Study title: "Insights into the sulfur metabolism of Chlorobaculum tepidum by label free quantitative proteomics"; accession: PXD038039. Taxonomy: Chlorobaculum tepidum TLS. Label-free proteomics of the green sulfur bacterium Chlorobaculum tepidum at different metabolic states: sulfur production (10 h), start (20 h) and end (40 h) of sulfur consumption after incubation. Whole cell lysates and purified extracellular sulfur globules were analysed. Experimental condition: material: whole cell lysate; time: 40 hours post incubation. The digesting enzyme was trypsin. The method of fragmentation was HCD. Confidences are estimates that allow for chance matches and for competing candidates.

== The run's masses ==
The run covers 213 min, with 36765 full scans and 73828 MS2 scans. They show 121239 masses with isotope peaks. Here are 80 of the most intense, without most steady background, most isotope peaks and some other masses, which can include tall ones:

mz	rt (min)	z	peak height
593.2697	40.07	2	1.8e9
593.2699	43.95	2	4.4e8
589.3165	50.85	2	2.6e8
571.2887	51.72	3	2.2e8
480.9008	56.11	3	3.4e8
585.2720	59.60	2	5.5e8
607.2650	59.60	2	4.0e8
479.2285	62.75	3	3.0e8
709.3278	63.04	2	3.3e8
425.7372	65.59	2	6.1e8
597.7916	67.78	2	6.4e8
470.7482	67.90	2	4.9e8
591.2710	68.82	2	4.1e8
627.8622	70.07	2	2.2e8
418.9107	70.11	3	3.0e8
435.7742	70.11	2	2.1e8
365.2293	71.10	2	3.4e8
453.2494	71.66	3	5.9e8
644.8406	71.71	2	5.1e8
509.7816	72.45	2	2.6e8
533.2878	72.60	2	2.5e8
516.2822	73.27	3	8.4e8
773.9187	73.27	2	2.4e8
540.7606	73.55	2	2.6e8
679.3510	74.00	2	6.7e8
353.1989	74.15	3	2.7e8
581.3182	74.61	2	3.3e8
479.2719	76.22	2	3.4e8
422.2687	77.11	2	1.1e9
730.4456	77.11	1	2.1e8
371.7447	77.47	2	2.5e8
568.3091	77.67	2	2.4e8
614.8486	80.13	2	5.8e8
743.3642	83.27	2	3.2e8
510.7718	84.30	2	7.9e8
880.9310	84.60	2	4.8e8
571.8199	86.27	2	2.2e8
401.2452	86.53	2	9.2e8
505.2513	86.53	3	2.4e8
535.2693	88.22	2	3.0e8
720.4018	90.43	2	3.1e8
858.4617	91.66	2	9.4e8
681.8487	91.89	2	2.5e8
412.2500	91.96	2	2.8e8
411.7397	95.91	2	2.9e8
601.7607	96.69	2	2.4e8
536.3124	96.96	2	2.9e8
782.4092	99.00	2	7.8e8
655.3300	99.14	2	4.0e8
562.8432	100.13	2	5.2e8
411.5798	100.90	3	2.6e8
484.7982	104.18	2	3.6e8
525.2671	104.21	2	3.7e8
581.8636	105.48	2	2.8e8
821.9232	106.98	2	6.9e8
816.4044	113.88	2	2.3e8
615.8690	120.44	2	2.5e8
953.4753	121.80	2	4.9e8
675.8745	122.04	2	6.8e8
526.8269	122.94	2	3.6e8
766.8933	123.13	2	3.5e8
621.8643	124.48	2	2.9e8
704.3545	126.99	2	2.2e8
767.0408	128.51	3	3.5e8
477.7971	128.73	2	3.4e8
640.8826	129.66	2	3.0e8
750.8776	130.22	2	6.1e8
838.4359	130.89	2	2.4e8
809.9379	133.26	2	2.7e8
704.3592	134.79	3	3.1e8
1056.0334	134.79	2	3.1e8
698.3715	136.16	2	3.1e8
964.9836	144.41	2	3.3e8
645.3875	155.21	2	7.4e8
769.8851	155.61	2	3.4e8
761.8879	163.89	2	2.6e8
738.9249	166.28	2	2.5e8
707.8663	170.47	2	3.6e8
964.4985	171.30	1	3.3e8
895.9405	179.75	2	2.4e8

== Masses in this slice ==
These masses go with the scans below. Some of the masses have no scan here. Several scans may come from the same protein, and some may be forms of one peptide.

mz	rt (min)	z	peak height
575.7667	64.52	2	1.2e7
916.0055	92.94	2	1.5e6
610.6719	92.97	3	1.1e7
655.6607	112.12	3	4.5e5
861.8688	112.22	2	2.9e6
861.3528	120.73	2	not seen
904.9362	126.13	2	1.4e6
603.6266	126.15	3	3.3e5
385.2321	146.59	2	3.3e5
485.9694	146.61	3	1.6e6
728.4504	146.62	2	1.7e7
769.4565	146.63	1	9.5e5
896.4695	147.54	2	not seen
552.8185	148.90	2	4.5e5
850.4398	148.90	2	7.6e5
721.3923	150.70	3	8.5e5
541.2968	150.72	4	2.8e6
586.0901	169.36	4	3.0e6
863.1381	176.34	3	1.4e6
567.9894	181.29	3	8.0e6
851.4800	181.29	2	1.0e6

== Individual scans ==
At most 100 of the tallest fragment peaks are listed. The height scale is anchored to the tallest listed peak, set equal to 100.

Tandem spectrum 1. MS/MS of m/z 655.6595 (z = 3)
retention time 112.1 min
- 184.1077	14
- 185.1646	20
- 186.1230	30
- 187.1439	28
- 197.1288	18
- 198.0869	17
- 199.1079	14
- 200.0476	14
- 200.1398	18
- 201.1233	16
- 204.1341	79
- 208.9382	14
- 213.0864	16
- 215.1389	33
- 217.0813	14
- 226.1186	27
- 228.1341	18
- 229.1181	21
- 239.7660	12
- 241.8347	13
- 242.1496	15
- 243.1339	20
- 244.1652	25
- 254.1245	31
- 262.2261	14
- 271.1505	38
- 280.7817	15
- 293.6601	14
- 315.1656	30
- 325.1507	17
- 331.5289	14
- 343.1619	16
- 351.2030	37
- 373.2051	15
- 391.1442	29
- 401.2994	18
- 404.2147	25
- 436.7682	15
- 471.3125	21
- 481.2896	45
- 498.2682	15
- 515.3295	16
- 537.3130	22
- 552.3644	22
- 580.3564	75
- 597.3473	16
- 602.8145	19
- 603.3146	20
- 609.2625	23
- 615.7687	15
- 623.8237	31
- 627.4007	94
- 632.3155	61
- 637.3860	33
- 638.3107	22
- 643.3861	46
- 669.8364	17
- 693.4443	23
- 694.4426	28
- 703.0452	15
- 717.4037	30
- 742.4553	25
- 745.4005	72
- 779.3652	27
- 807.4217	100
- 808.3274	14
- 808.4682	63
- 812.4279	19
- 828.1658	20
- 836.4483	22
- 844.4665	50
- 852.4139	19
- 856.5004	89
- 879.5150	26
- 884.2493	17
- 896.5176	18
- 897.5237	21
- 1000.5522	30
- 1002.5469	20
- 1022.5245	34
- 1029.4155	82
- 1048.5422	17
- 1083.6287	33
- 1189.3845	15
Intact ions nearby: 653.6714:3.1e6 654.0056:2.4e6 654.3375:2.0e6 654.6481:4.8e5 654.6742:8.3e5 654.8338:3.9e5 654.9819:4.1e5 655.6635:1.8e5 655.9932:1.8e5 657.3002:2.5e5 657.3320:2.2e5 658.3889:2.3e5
Top candidate: NRPLVLDKGDDDEFFGK
Confidence in the match: 0.99
Protein: RNA polymerase sigma-70 factor, ECF subfamily (CT0502, Q8KF30)
Annotated peaks: 204.13 = y2; 351.20 = y3; 498.27 = y4; 1029.42 = y9; 271.15 = b2; 481.29 = b4; 580.36 = b5; 693.44 = b6; 808.47 = b7; 669.84 = b12(2+); 186.12 = y2-H2O; 254.12 = b2-NH3; 603.31 = b11-H2O(2+); 552.36 = a5
Likely also present: LDGGINVQLINR, charge 2, m/z 656.37; its peaks: 229.12 = b2; 343.16 = b4; 515.33 = y4; 643.39 = y5; 742.46 = y6; 856.50 = y7; 1083.63 = y10

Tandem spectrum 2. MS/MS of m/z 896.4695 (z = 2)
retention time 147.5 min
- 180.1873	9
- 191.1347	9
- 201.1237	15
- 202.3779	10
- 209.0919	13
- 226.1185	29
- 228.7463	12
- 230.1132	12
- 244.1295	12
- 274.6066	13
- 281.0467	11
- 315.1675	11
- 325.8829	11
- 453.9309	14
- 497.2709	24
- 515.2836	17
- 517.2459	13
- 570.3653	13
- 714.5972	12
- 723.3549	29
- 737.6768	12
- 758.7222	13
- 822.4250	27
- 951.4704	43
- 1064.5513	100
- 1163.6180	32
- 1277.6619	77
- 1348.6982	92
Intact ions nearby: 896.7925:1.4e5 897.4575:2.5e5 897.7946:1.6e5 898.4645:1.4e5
Top candidate: no reliable match

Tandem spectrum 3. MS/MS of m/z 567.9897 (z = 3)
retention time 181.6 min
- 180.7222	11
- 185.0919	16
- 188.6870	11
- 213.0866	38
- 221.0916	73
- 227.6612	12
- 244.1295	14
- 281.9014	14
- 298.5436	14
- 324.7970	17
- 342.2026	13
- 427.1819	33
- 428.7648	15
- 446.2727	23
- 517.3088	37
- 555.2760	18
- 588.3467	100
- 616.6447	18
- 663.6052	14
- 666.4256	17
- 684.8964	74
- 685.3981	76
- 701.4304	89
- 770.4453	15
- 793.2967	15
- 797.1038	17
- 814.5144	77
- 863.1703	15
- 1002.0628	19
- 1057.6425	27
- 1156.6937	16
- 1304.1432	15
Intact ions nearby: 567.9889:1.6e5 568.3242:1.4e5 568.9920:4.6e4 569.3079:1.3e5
Top candidate: YGLPDVDKLLAALSAR
Confidence in the match: 0.99
Protein: Uncharacterized protein (CT1409, Q8KCK6)
Annotated peaks: 446.27 = y4; 517.31 = y5; 588.35 = y6; 701.43 = y7; 814.51 = y8; 1057.64 = y10; 684.90 = y13(2+); 221.09 = b2; 185.09 = int. PD-CO; 213.09 = int. PD; 244.13 = int. DK; 427.18 = int. PDVD; 555.28 = int. PDVDK; 685.40 = y13(2+) M+1

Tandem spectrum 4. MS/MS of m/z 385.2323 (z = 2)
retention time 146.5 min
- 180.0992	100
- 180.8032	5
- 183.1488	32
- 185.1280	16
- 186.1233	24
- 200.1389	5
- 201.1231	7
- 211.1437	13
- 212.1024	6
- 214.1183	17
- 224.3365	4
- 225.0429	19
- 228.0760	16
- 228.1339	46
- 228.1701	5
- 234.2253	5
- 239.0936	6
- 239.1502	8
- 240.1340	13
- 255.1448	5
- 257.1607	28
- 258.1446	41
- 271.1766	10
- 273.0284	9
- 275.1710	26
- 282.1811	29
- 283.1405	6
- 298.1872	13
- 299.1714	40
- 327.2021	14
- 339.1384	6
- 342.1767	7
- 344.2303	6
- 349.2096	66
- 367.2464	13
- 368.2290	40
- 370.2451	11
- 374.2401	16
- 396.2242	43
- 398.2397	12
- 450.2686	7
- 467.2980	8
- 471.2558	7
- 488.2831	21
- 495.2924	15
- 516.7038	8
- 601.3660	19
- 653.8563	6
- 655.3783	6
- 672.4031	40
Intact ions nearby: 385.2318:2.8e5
Top candidate: PAINVQK
Confidence in the match: 0.99
Protein: ABC transporter, periplasmic substrate-binding protein (CT0670, Q8KEL8)
Annotated peaks: 275.17 = y2; 374.24 = y3; 488.28 = y4; 601.37 = y5; 672.40 = y6; 282.18 = b3; 396.22 = b4; 495.29 = b5; 257.16 = y2-H2O; 258.14 = y2-NH3; 471.26 = y4-NH3; 655.38 = y6-NH3; 368.23 = a4; 467.30 = a5; 299.17 = int. AIN; 327.20 = int. INV; 342.18 = int. NVQ; 398.24 = int. AINV

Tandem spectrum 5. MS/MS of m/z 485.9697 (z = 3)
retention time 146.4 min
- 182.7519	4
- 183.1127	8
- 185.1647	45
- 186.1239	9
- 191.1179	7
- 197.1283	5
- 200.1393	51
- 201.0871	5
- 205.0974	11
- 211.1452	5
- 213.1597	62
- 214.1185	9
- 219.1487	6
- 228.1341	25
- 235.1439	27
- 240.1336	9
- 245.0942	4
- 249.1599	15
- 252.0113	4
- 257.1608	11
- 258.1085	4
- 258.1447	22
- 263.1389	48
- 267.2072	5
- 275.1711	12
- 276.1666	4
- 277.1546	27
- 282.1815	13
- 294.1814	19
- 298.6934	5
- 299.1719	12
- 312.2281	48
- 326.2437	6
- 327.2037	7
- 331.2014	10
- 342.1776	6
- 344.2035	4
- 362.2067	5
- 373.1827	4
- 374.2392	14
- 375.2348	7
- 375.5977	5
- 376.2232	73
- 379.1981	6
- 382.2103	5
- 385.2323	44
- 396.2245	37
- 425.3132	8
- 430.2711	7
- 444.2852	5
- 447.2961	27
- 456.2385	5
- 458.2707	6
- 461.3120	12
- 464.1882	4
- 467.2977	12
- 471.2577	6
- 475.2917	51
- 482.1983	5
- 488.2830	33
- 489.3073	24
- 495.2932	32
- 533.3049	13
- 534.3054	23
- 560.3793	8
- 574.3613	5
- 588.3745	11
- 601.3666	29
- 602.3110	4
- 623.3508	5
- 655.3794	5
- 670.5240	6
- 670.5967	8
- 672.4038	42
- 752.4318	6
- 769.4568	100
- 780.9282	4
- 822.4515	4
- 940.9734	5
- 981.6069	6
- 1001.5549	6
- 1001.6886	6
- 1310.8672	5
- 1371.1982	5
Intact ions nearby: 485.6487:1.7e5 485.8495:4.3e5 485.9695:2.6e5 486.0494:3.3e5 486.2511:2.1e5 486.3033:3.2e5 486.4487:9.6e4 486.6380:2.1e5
Relative to scan 4, this peptide measures about 686.44 Da heavier. The two peak together, so the shorter may have broken off the longer in the ion source. The peaks in common include that scan's y2, y3, y4, y5 and y6.
Top candidate: VIVYLVPAINVQK
Confidence in the match: 0.99
Protein: ABC transporter, periplasmic substrate-binding protein (CT0670, Q8KEL8)
Annotated peaks: 275.17 = y2; 374.24 = y3; 488.28 = y4; 601.37 = y5; 672.40 = y6; 769.46 = y7; 385.23 = y7(2+); 981.61 = y9; 213.16 = b2; 312.23 = b3; 475.29 = b4; 588.37 = b5; 257.16 = y2-H2O; 258.14 = y2-NH3; 471.26 = y4-NH3; 655.38 = y6-NH3; 752.43 = y7-NH3; 185.16 = a2; 447.30 = a4; 560.38 = a5; 186.12 = int. NV-CO; 197.13 = int. VP; 200.14 = int. IN-CO; 214.12 = int. NV; 228.13 = int. IN; 235.14 = int. VY-CO; 249.16 = int. YL-CO; 263.14 = int. VY; 277.15 = int. YL; 282.18 = int. PAI; 299.17 = int. AIN; 327.20 = int. INV; 342.18 = int. NVQ; 376.22 = int. IVY; 396.22 = int. PAIN; 489.31 = int. IVYL; 495.29 = int. PAINV; 623.35 = int. PAINVQ

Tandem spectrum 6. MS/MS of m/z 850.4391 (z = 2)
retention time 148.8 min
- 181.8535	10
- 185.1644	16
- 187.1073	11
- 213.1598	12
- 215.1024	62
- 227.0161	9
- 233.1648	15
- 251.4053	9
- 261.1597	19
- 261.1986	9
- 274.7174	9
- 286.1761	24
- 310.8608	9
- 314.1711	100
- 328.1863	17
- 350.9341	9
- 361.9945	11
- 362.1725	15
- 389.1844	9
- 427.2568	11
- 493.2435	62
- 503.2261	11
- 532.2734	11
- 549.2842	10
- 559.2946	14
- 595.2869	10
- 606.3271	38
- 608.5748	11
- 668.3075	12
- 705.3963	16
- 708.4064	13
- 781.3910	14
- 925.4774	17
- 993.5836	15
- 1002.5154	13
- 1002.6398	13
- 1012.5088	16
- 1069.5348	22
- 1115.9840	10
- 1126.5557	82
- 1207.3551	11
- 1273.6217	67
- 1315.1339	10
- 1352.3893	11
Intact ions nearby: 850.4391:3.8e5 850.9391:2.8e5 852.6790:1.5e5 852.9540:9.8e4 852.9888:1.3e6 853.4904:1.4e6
Top candidate: VDVIFGGSGYVLSQMK
Confidence in the match: 0.99
Protein: ABC transporter, periplasmic substrate-binding protein (CT0670, Q8KEL8)
Annotated peaks: 493.24 = y4; 606.33 = y5; 705.40 = y6; 925.48 = y8; 1012.51 = y9; 1069.53 = y10; 1126.56 = y11; 1273.62 = y12; 215.10 = b2; 314.17 = b3; 427.26 = b4; 389.18 = y3-NH3; 187.11 = a2; 286.18 = a3; 185.16 = int. VI-CO; 213.16 = int. VI; 233.16 = int. IF-CO; 261.16 = int. IF; 328.19 = int. DVI

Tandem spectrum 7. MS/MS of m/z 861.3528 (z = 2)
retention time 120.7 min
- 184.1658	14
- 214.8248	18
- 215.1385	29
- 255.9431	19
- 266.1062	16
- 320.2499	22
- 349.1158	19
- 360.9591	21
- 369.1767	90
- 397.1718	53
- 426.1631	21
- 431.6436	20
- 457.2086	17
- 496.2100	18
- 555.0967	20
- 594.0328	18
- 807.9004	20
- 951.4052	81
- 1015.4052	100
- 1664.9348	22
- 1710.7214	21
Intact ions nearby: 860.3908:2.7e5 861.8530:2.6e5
Top candidate: (pyro)-QGDLYFPGSSDYM(ox)DK
Confidence in the match: 0.60
Protein: ABC transporter, periplasmic substrate-binding protein (CT0670, Q8KEL8), if the peptide is right
Annotated peaks: 1015.41 = y9; 397.17 = b4; 951.41 = y9-CH4SO; 369.18 = a4

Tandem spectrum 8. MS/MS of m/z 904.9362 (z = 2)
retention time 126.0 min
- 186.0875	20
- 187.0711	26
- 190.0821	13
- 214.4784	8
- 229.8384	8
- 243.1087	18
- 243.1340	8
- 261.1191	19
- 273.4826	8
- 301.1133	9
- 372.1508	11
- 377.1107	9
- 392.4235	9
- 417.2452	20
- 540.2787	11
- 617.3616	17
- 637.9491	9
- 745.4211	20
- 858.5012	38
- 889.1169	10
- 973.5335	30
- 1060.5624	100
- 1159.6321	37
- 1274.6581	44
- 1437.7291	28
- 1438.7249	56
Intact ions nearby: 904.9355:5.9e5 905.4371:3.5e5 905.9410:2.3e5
Top candidate: ADGQYDVSDIQTVLER
Confidence in the match: 0.99
Protein: RNA polymerase sigma-70 factor, ECF subfamily (CT0502, Q8KF30)
Annotated peaks: 417.25 = y3; 617.36 = y5; 745.42 = y6; 858.50 = y7; 973.53 = y8; 1060.56 = y9; 1159.63 = y10; 1274.66 = y11; 1437.73 = y12; 187.07 = b2; 372.15 = b4; 186.09 = int. GQ; 243.13 = int. LE; 301.11 = int. DGQ

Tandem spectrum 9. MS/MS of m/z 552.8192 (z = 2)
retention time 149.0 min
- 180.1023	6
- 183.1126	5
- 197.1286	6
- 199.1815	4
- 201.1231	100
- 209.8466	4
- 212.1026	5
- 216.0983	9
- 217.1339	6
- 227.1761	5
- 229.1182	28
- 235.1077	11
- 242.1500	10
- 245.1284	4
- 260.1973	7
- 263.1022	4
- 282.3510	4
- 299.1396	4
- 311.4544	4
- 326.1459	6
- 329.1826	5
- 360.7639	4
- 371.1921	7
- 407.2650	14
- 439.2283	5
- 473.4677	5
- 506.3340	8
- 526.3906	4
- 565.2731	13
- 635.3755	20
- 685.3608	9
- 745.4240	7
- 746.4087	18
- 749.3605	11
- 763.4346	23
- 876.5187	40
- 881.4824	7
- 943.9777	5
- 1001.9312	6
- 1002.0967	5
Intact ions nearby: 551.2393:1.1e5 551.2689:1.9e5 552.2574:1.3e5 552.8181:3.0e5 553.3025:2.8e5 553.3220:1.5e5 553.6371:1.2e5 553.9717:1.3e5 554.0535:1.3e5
Top candidate: DILQEVFIK
Confidence in the match: 0.99
Protein: RNA polymerase sigma-70 factor, ECF subfamily (CT0502, Q8KF30)
Annotated peaks: 260.20 = y2; 407.27 = y3; 506.33 = y4; 635.38 = y5; 763.43 = y6; 876.52 = y7; 229.12 = b2; 745.42 = y6-H2O; 746.41 = y6-NH3; 201.12 = a2; 199.18 = int. IL-CO; 227.18 = int. IL; 242.15 = int. LQ; 371.19 = int. LQE

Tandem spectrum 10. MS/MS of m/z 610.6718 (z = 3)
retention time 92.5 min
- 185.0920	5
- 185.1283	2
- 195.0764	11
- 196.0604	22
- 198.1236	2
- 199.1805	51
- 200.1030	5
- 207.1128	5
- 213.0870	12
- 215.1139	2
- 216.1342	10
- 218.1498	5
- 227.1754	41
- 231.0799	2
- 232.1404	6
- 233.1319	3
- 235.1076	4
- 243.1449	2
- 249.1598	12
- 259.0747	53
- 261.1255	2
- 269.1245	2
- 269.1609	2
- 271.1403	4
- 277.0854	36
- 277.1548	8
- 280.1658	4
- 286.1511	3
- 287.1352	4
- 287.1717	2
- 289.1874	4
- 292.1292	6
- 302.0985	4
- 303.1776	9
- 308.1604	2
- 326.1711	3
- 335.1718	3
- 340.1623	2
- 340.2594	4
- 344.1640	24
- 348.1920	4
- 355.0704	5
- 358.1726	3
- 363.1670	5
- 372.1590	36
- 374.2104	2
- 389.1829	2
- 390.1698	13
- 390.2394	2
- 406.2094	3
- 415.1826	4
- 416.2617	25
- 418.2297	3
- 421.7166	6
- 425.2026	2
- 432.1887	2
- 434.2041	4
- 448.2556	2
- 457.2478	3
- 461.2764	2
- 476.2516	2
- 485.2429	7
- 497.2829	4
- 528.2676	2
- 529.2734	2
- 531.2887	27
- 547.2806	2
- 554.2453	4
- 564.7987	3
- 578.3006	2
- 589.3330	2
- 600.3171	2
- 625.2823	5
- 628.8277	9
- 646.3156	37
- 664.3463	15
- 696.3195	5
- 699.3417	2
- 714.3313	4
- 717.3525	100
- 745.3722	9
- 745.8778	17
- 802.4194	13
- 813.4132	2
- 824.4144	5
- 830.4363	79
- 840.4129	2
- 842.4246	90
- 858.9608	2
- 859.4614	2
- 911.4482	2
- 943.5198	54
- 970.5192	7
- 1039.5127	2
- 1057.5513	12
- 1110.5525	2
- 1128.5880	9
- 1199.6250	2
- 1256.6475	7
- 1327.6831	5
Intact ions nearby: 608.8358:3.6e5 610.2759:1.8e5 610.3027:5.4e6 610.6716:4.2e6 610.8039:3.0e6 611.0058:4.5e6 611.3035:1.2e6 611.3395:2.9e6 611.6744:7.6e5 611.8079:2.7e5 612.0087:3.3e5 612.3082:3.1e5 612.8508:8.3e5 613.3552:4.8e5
Top candidate: LLIYAGAASKPPTEEAAK
Confidence in the match: 0.99
Protein: ABC transporter, periplasmic substrate-binding protein (CT0670, Q8KEL8)
Annotated peaks: 218.15 = y2; 289.19 = y3; 418.23 = y4; 745.37 = y7; 842.42 = y8; 421.72 = y8(2+); 970.52 = y9; 1057.55 = y10; 1128.59 = y11; 564.80 = y11(2+); 1199.63 = y12; 600.32 = y12(2+); 1256.65 = y13; 628.83 = y13(2+); 1327.68 = y14; 664.35 = y14(2+); 745.88 = y15(2+); 802.42 = y16(2+); 858.96 = y17(2+); 227.18 = b2; 340.26 = b3; 824.41 = y8-H2O; 199.18 = a2; 200.10 = int. AGA; 269.16 = int. ASK-H2O; 271.14 = int. AGAA; 287.14 = int. GAAS; 287.17 = int. ASK; 292.13 = int. YAG; 348.19 = int. IYA; 363.17 = int. YAGA; 390.24 = int. LIY; 425.20 = int. PPTE; 461.28 = int. LIYA; 554.25 = int. PPTEE; 625.28 = int. PPTEEA; 859.46 = y17(2+) M+1
Likely also present: EM(ox)ILADDIAGR, charge 2, m/z 610.30; its peaks: 232.14 = y2; 277.09 = b2; 303.18 = y3; 390.17 = b3; 416.26 = y4; 531.29 = y5; 646.32 = y6; 717.35 = y7; 830.44 = y8; 943.52 = y9

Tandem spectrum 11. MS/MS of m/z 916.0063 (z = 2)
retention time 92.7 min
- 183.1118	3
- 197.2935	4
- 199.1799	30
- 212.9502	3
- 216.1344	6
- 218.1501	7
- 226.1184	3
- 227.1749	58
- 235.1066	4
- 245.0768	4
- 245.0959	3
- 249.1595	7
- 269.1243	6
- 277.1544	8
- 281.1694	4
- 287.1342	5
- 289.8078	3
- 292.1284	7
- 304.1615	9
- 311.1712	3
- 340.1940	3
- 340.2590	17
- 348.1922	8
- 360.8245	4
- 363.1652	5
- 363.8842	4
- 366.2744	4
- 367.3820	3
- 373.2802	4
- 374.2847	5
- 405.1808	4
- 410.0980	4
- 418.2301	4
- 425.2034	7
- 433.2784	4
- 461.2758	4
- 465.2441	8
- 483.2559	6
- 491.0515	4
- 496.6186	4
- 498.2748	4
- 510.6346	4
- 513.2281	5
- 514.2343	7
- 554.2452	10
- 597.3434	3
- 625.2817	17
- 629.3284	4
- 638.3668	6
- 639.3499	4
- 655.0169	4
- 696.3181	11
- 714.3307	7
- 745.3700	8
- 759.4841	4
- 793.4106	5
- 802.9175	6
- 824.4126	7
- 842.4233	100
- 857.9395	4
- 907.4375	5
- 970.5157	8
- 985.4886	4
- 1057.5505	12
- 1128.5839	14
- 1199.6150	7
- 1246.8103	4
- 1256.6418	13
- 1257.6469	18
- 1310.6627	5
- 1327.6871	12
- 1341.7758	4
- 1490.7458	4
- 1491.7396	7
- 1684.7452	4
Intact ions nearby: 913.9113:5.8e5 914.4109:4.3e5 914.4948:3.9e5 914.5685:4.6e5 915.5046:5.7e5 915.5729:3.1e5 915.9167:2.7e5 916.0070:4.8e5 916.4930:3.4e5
Top candidate: LLIYAGAASKPPTEEAAK with an M+1 precursor
Confidence in the match: 0.99
Protein: ABC transporter, periplasmic substrate-binding protein (CT0670, Q8KEL8)
Annotated peaks: 218.15 = y2; 418.23 = y4; 745.37 = y7; 842.42 = y8; 970.52 = y9; 1057.55 = y10; 1128.58 = y11; 1199.62 = y12; 1256.64 = y13; 1327.69 = y14; 1490.75 = y15; 227.17 = b2; 340.26 = b3; 824.41 = y8-H2O; 1310.66 = y14-NH3; 793.41 = y16-H2O(2+); 199.18 = a2; 216.13 = int. SK; 235.11 = int. YA; 249.16 = int. IY-CO; 277.15 = int. IY; 287.13 = int. GAAS; 292.13 = int. YAG; 348.19 = int. IYA; 363.17 = int. YAGA; 425.20 = int. PPTE; 461.28 = int. LIYA; 554.25 = int. PPTEE; 625.28 = int. PPTEEA; 1257.65 = y13 M+1; 1491.74 = y15 M+1

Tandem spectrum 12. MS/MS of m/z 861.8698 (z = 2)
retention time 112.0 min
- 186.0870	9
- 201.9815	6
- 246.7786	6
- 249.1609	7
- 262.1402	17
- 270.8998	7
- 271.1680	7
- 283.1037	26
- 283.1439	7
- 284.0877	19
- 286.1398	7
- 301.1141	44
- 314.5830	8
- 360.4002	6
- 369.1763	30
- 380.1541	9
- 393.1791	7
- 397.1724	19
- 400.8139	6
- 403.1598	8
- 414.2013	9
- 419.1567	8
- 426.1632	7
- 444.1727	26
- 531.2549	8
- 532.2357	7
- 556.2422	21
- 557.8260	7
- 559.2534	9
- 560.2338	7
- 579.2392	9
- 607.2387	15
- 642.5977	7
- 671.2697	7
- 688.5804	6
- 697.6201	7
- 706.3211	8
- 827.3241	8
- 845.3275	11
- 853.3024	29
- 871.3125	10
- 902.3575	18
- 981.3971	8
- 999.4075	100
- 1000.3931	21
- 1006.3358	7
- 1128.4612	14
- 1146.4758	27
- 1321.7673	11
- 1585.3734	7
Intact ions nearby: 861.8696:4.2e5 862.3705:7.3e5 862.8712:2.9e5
Top candidate: QGDLYFPGSSDYMDK
Confidence in the match: 0.99
Protein: ABC transporter, periplasmic substrate-binding protein (CT0670, Q8KEL8)
Annotated peaks: 262.14 = y2; 393.18 = y3; 556.24 = y4; 671.27 = y5; 845.33 = y7; 902.36 = y8; 999.41 = y9; 1146.48 = y10; 186.09 = b2; 301.11 = b3; 414.20 = b4; 827.32 = y7-H2O; 981.40 = y9-H2O; 1128.46 = y10-H2O; 283.10 = b3-H2O; 284.09 = b3-NH3; 397.17 = b4-NH3; 559.25 = b5-H2O; 560.23 = b5-NH3; 706.32 = b6-H2O; 286.14 = int. GDL; 444.17 = int. PGSSD; 607.24 = int. PGSSDY

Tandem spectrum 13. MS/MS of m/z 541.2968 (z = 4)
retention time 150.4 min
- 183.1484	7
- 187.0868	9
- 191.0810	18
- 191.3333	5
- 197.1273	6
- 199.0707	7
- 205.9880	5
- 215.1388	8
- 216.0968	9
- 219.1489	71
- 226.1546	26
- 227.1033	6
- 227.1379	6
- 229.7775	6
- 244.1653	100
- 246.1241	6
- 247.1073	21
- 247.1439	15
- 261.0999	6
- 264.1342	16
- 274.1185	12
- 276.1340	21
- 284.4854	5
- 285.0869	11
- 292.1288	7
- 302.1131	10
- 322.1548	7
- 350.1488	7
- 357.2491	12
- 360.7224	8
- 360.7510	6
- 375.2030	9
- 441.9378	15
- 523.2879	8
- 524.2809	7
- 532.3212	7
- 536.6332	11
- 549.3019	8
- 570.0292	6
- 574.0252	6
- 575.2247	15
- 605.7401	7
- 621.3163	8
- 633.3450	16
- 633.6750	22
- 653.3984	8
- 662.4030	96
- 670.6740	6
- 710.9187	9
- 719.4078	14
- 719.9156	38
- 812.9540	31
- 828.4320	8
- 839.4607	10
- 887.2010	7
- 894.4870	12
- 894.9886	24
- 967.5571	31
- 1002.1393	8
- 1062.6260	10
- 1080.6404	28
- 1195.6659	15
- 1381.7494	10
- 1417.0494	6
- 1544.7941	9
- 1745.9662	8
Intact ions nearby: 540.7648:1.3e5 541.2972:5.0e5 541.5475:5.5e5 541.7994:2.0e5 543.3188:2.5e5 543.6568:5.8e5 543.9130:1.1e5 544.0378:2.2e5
Top candidate: VFQYWDPERIETIKLPK
Confidence in the match: 0.90
Protein: ABC transporter, periplasmic substrate-binding protein (CT0670, Q8KEL8)
Annotated peaks: 244.17 = y2; 357.25 = y3; 662.40 = y11(2+); 441.94 = y11(3+); 719.92 = y12(2+); 812.95 = y13(2+); 894.49 = y14(2+); 247.14 = b2; 375.20 = b3; 226.15 = y2-H2O; 227.14 = y2-NH3; 653.40 = y11-H2O(2+); 219.15 = a2; 197.13 = int. TI-H2O; 215.14 = int. TI; 227.10 = int. PE; 264.13 = int. QY-CO; 274.12 = int. WD-CO; 276.13 = int. FQ; 292.13 = int. QY; 302.11 = int. WD; 322.15 = int. YW-CO; 350.15 = int. YW; 894.99 = y14(2+) M+1

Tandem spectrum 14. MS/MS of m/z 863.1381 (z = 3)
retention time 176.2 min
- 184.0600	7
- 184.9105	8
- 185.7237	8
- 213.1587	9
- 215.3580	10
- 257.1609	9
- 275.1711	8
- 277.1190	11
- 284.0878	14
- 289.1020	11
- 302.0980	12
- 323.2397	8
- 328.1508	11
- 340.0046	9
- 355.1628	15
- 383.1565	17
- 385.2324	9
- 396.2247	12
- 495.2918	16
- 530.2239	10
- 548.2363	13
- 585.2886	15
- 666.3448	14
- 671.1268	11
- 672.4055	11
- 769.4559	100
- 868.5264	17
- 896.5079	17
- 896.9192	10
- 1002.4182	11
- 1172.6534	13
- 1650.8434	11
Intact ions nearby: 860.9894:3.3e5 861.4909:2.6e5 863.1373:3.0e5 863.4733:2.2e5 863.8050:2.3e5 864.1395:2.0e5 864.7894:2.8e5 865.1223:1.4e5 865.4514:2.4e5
Compared with scan 5, the neutral mass is about 1131.51 Da heavier. Shared peaks include scan 5's y2, y6, y7 and y7(2+).
Top candidate: EGDVFPETEKVIVYLVPAINVQK
Confidence in the match: 0.90
Protein: ABC transporter, periplasmic substrate-binding protein (CT0670, Q8KEL8)
Annotated peaks: 275.17 = y2; 672.41 = y6; 769.46 = y7; 385.23 = y7(2+); 868.53 = y8; 302.10 = b3; 548.24 = b5; 257.16 = y2-H2O; 284.09 = b3-H2O; 383.16 = b4-H2O; 530.22 = b5-H2O; 213.16 = int. VI; 328.15 = int. PET; 396.22 = int. PAIN; 495.29 = int. PAINV; 585.29 = int. PETEK

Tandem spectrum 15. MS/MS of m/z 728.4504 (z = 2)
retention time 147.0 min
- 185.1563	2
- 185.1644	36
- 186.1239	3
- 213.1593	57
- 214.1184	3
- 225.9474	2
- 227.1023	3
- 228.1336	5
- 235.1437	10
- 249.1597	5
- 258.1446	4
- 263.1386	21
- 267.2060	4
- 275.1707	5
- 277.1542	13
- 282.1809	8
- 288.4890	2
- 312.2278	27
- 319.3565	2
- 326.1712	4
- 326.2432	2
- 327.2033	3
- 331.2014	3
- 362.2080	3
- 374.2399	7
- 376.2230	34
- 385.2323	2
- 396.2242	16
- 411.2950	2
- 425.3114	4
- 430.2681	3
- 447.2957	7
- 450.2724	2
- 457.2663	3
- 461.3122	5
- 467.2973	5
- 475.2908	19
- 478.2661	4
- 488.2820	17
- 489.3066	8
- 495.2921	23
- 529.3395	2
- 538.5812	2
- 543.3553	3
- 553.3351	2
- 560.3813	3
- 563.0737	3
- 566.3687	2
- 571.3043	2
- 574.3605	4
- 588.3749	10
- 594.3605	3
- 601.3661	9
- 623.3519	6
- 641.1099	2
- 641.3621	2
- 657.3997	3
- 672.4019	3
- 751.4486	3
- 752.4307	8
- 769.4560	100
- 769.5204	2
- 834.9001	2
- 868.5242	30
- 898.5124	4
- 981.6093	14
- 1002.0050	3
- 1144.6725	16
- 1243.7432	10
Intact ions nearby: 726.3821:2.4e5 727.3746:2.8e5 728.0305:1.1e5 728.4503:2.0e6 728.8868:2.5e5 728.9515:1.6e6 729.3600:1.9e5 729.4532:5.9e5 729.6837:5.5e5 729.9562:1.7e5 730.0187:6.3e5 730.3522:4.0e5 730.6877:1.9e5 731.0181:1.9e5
The same neutral mass as scan 5, at another charge. The peaks in common include that scan's y2, y3, y4, y5, y6, y7, y7(2+) and y9.
Top candidate: VIVYLVPAINVQK
Confidence in the match: 0.99
Protein: ABC transporter, periplasmic substrate-binding protein (CT0670, Q8KEL8)
Annotated peaks: 275.17 = y2; 374.24 = y3; 488.28 = y4; 601.37 = y5; 672.40 = y6; 769.46 = y7; 385.23 = y7(2+); 868.52 = y8; 981.61 = y9; 1144.67 = y10; 1243.74 = y11; 213.16 = b2; 312.23 = b3; 475.29 = b4; 588.37 = b5; 258.14 = y2-NH3; 752.43 = y7-NH3; 185.16 = a2; 447.30 = a4; 560.38 = a5; 186.12 = int. NV-CO; 214.12 = int. NV; 228.13 = int. IN; 235.14 = int. VY-CO; 249.16 = int. YL-CO; 263.14 = int. VY; 277.15 = int. YL; 282.18 = int. PAI; 327.20 = int. INV; 376.22 = int. IVY; 396.22 = int. PAIN; 489.31 = int. IVYL; 495.29 = int. PAINV; 623.35 = int. PAINVQ

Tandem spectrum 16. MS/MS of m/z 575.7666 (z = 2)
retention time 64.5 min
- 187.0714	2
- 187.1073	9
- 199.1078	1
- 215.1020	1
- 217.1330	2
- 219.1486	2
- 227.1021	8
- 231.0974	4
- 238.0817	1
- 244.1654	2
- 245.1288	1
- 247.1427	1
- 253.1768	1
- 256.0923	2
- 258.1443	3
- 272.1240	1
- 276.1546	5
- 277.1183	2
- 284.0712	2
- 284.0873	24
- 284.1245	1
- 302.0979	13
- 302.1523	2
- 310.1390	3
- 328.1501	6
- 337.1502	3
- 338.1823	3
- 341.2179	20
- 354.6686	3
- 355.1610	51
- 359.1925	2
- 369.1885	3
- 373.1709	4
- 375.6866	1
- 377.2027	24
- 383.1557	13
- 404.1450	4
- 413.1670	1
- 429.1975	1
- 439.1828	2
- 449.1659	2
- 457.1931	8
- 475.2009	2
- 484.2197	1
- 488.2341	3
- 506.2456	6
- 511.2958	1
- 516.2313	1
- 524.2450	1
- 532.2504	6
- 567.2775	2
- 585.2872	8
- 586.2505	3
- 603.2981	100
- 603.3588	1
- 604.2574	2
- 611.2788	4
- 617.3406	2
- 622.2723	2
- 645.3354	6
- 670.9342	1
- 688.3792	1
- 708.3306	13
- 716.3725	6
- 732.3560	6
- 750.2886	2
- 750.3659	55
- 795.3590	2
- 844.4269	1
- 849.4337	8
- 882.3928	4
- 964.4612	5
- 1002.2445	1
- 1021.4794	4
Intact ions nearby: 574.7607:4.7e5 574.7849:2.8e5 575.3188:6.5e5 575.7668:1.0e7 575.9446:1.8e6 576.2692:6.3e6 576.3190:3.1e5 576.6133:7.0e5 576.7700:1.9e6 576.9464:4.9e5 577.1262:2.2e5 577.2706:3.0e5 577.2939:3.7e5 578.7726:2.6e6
Top candidate: EGDVFPETEK
Confidence in the match: 0.99
Protein: ABC transporter, periplasmic substrate-binding protein (CT0670, Q8KEL8)
Annotated peaks: 276.15 = y2; 377.20 = y3; 506.25 = y4; 603.30 = y5; 302.15 = y5(2+); 750.37 = y6; 375.69 = y6(2+); 849.43 = y7; 964.46 = y8; 1021.48 = y9; 187.07 = b2; 302.10 = b3; 258.14 = y2-H2O; 359.19 = y3-H2O; 488.23 = y4-H2O; 585.29 = y5-H2O; 732.36 = y6-H2O; 284.09 = b3-H2O; 383.16 = b4-H2O; 187.11 = int. DV-CO; 199.11 = int. PE-CO; 215.10 = int. DV; 217.13 = int. FP-CO; 219.15 = int. VF-CO; 227.10 = int. PE; 231.10 = int. ET; 245.13 = int. FP; 247.14 = int. VF; 272.12 = int. GDV; 310.14 = int. PET-H2O; 328.15 = int. PET; 457.19 = int. PETE

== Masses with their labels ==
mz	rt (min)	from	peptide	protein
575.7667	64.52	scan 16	EGDVFPETEK	ABC transporter, periplasmic substrate-binding protein (Q8KEL8)
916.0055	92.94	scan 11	LLIYAGAASKPPTEEAAK with an M+1 precursor	ABC transporter, periplasmic substrate-binding protein (Q8KEL8)
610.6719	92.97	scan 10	LLIYAGAASKPPTEEAAK	ABC transporter, periplasmic substrate-binding protein (Q8KEL8)
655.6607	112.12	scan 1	NRPLVLDKGDDDEFFGK	RNA polymerase sigma-70 factor, ECF subfamily (Q8KF30)
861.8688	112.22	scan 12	QGDLYFPGSSDYMDK	ABC transporter, periplasmic substrate-binding protein (Q8KEL8)
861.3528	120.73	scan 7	(pyro)-QGDLYFPGSSDYM(ox)DK (uncertain)	ABC transporter, periplasmic substrate-binding protein (Q8KEL8), if the peptide is right
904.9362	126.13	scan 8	ADGQYDVSDIQTVLER	RNA polymerase sigma-70 factor, ECF subfamily (Q8KF30)
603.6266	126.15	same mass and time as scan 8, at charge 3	ADGQYDVSDIQTVLER	RNA polymerase sigma-70 factor, ECF subfamily (Q8KF30)
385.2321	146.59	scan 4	PAINVQK	ABC transporter, periplasmic substrate-binding protein (Q8KEL8)
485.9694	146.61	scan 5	VIVYLVPAINVQK	ABC transporter, periplasmic substrate-binding protein (Q8KEL8)
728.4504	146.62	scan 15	VIVYLVPAINVQK	ABC transporter, periplasmic substrate-binding protein (Q8KEL8)
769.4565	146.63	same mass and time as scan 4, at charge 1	PAINVQK	ABC transporter, periplasmic substrate-binding protein (Q8KEL8)
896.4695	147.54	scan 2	not assigned	-
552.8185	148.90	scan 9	DILQEVFIK	RNA polymerase sigma-70 factor, ECF subfamily (Q8KF30)
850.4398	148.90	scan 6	VDVIFGGSGYVLSQMK	ABC transporter, periplasmic substrate-binding protein (Q8KEL8)
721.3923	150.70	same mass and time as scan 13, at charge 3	VFQYWDPERIETIKLPK	ABC transporter, periplasmic substrate-binding protein (Q8KEL8)
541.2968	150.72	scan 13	VFQYWDPERIETIKLPK	ABC transporter, periplasmic substrate-binding protein (Q8KEL8)
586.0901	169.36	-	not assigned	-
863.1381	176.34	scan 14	EGDVFPETEKVIVYLVPAINVQK	ABC transporter, periplasmic substrate-binding protein (Q8KEL8)
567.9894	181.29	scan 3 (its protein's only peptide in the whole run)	YGLPDVDKLLAALSAR	Uncharacterized protein (Q8KCK6) (rests on one peptide)
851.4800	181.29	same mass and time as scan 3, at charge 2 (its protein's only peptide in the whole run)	YGLPDVDKLLAALSAR	Uncharacterized protein (Q8KCK6) (rests on one peptide)

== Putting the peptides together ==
- Scans 1, 8 and 9: 3 peptides of RNA polymerase sigma-70 factor, ECF subfamily (CT0502, Q8KF30). These scans cover residues 57-65, 100-116 and 126-141 of its 192 residues.
- Scans 4, 5, 6, 10, 11, 12, 13, 14, 15 and 16: 8 peptides of ABC transporter, periplasmic substrate-binding protein (CT0670, Q8KEL8). These scans cover residues 29-46, 56-71, 75-89, 93-115 and 195-211 of its 285 residues. Scan 7 may belong here too.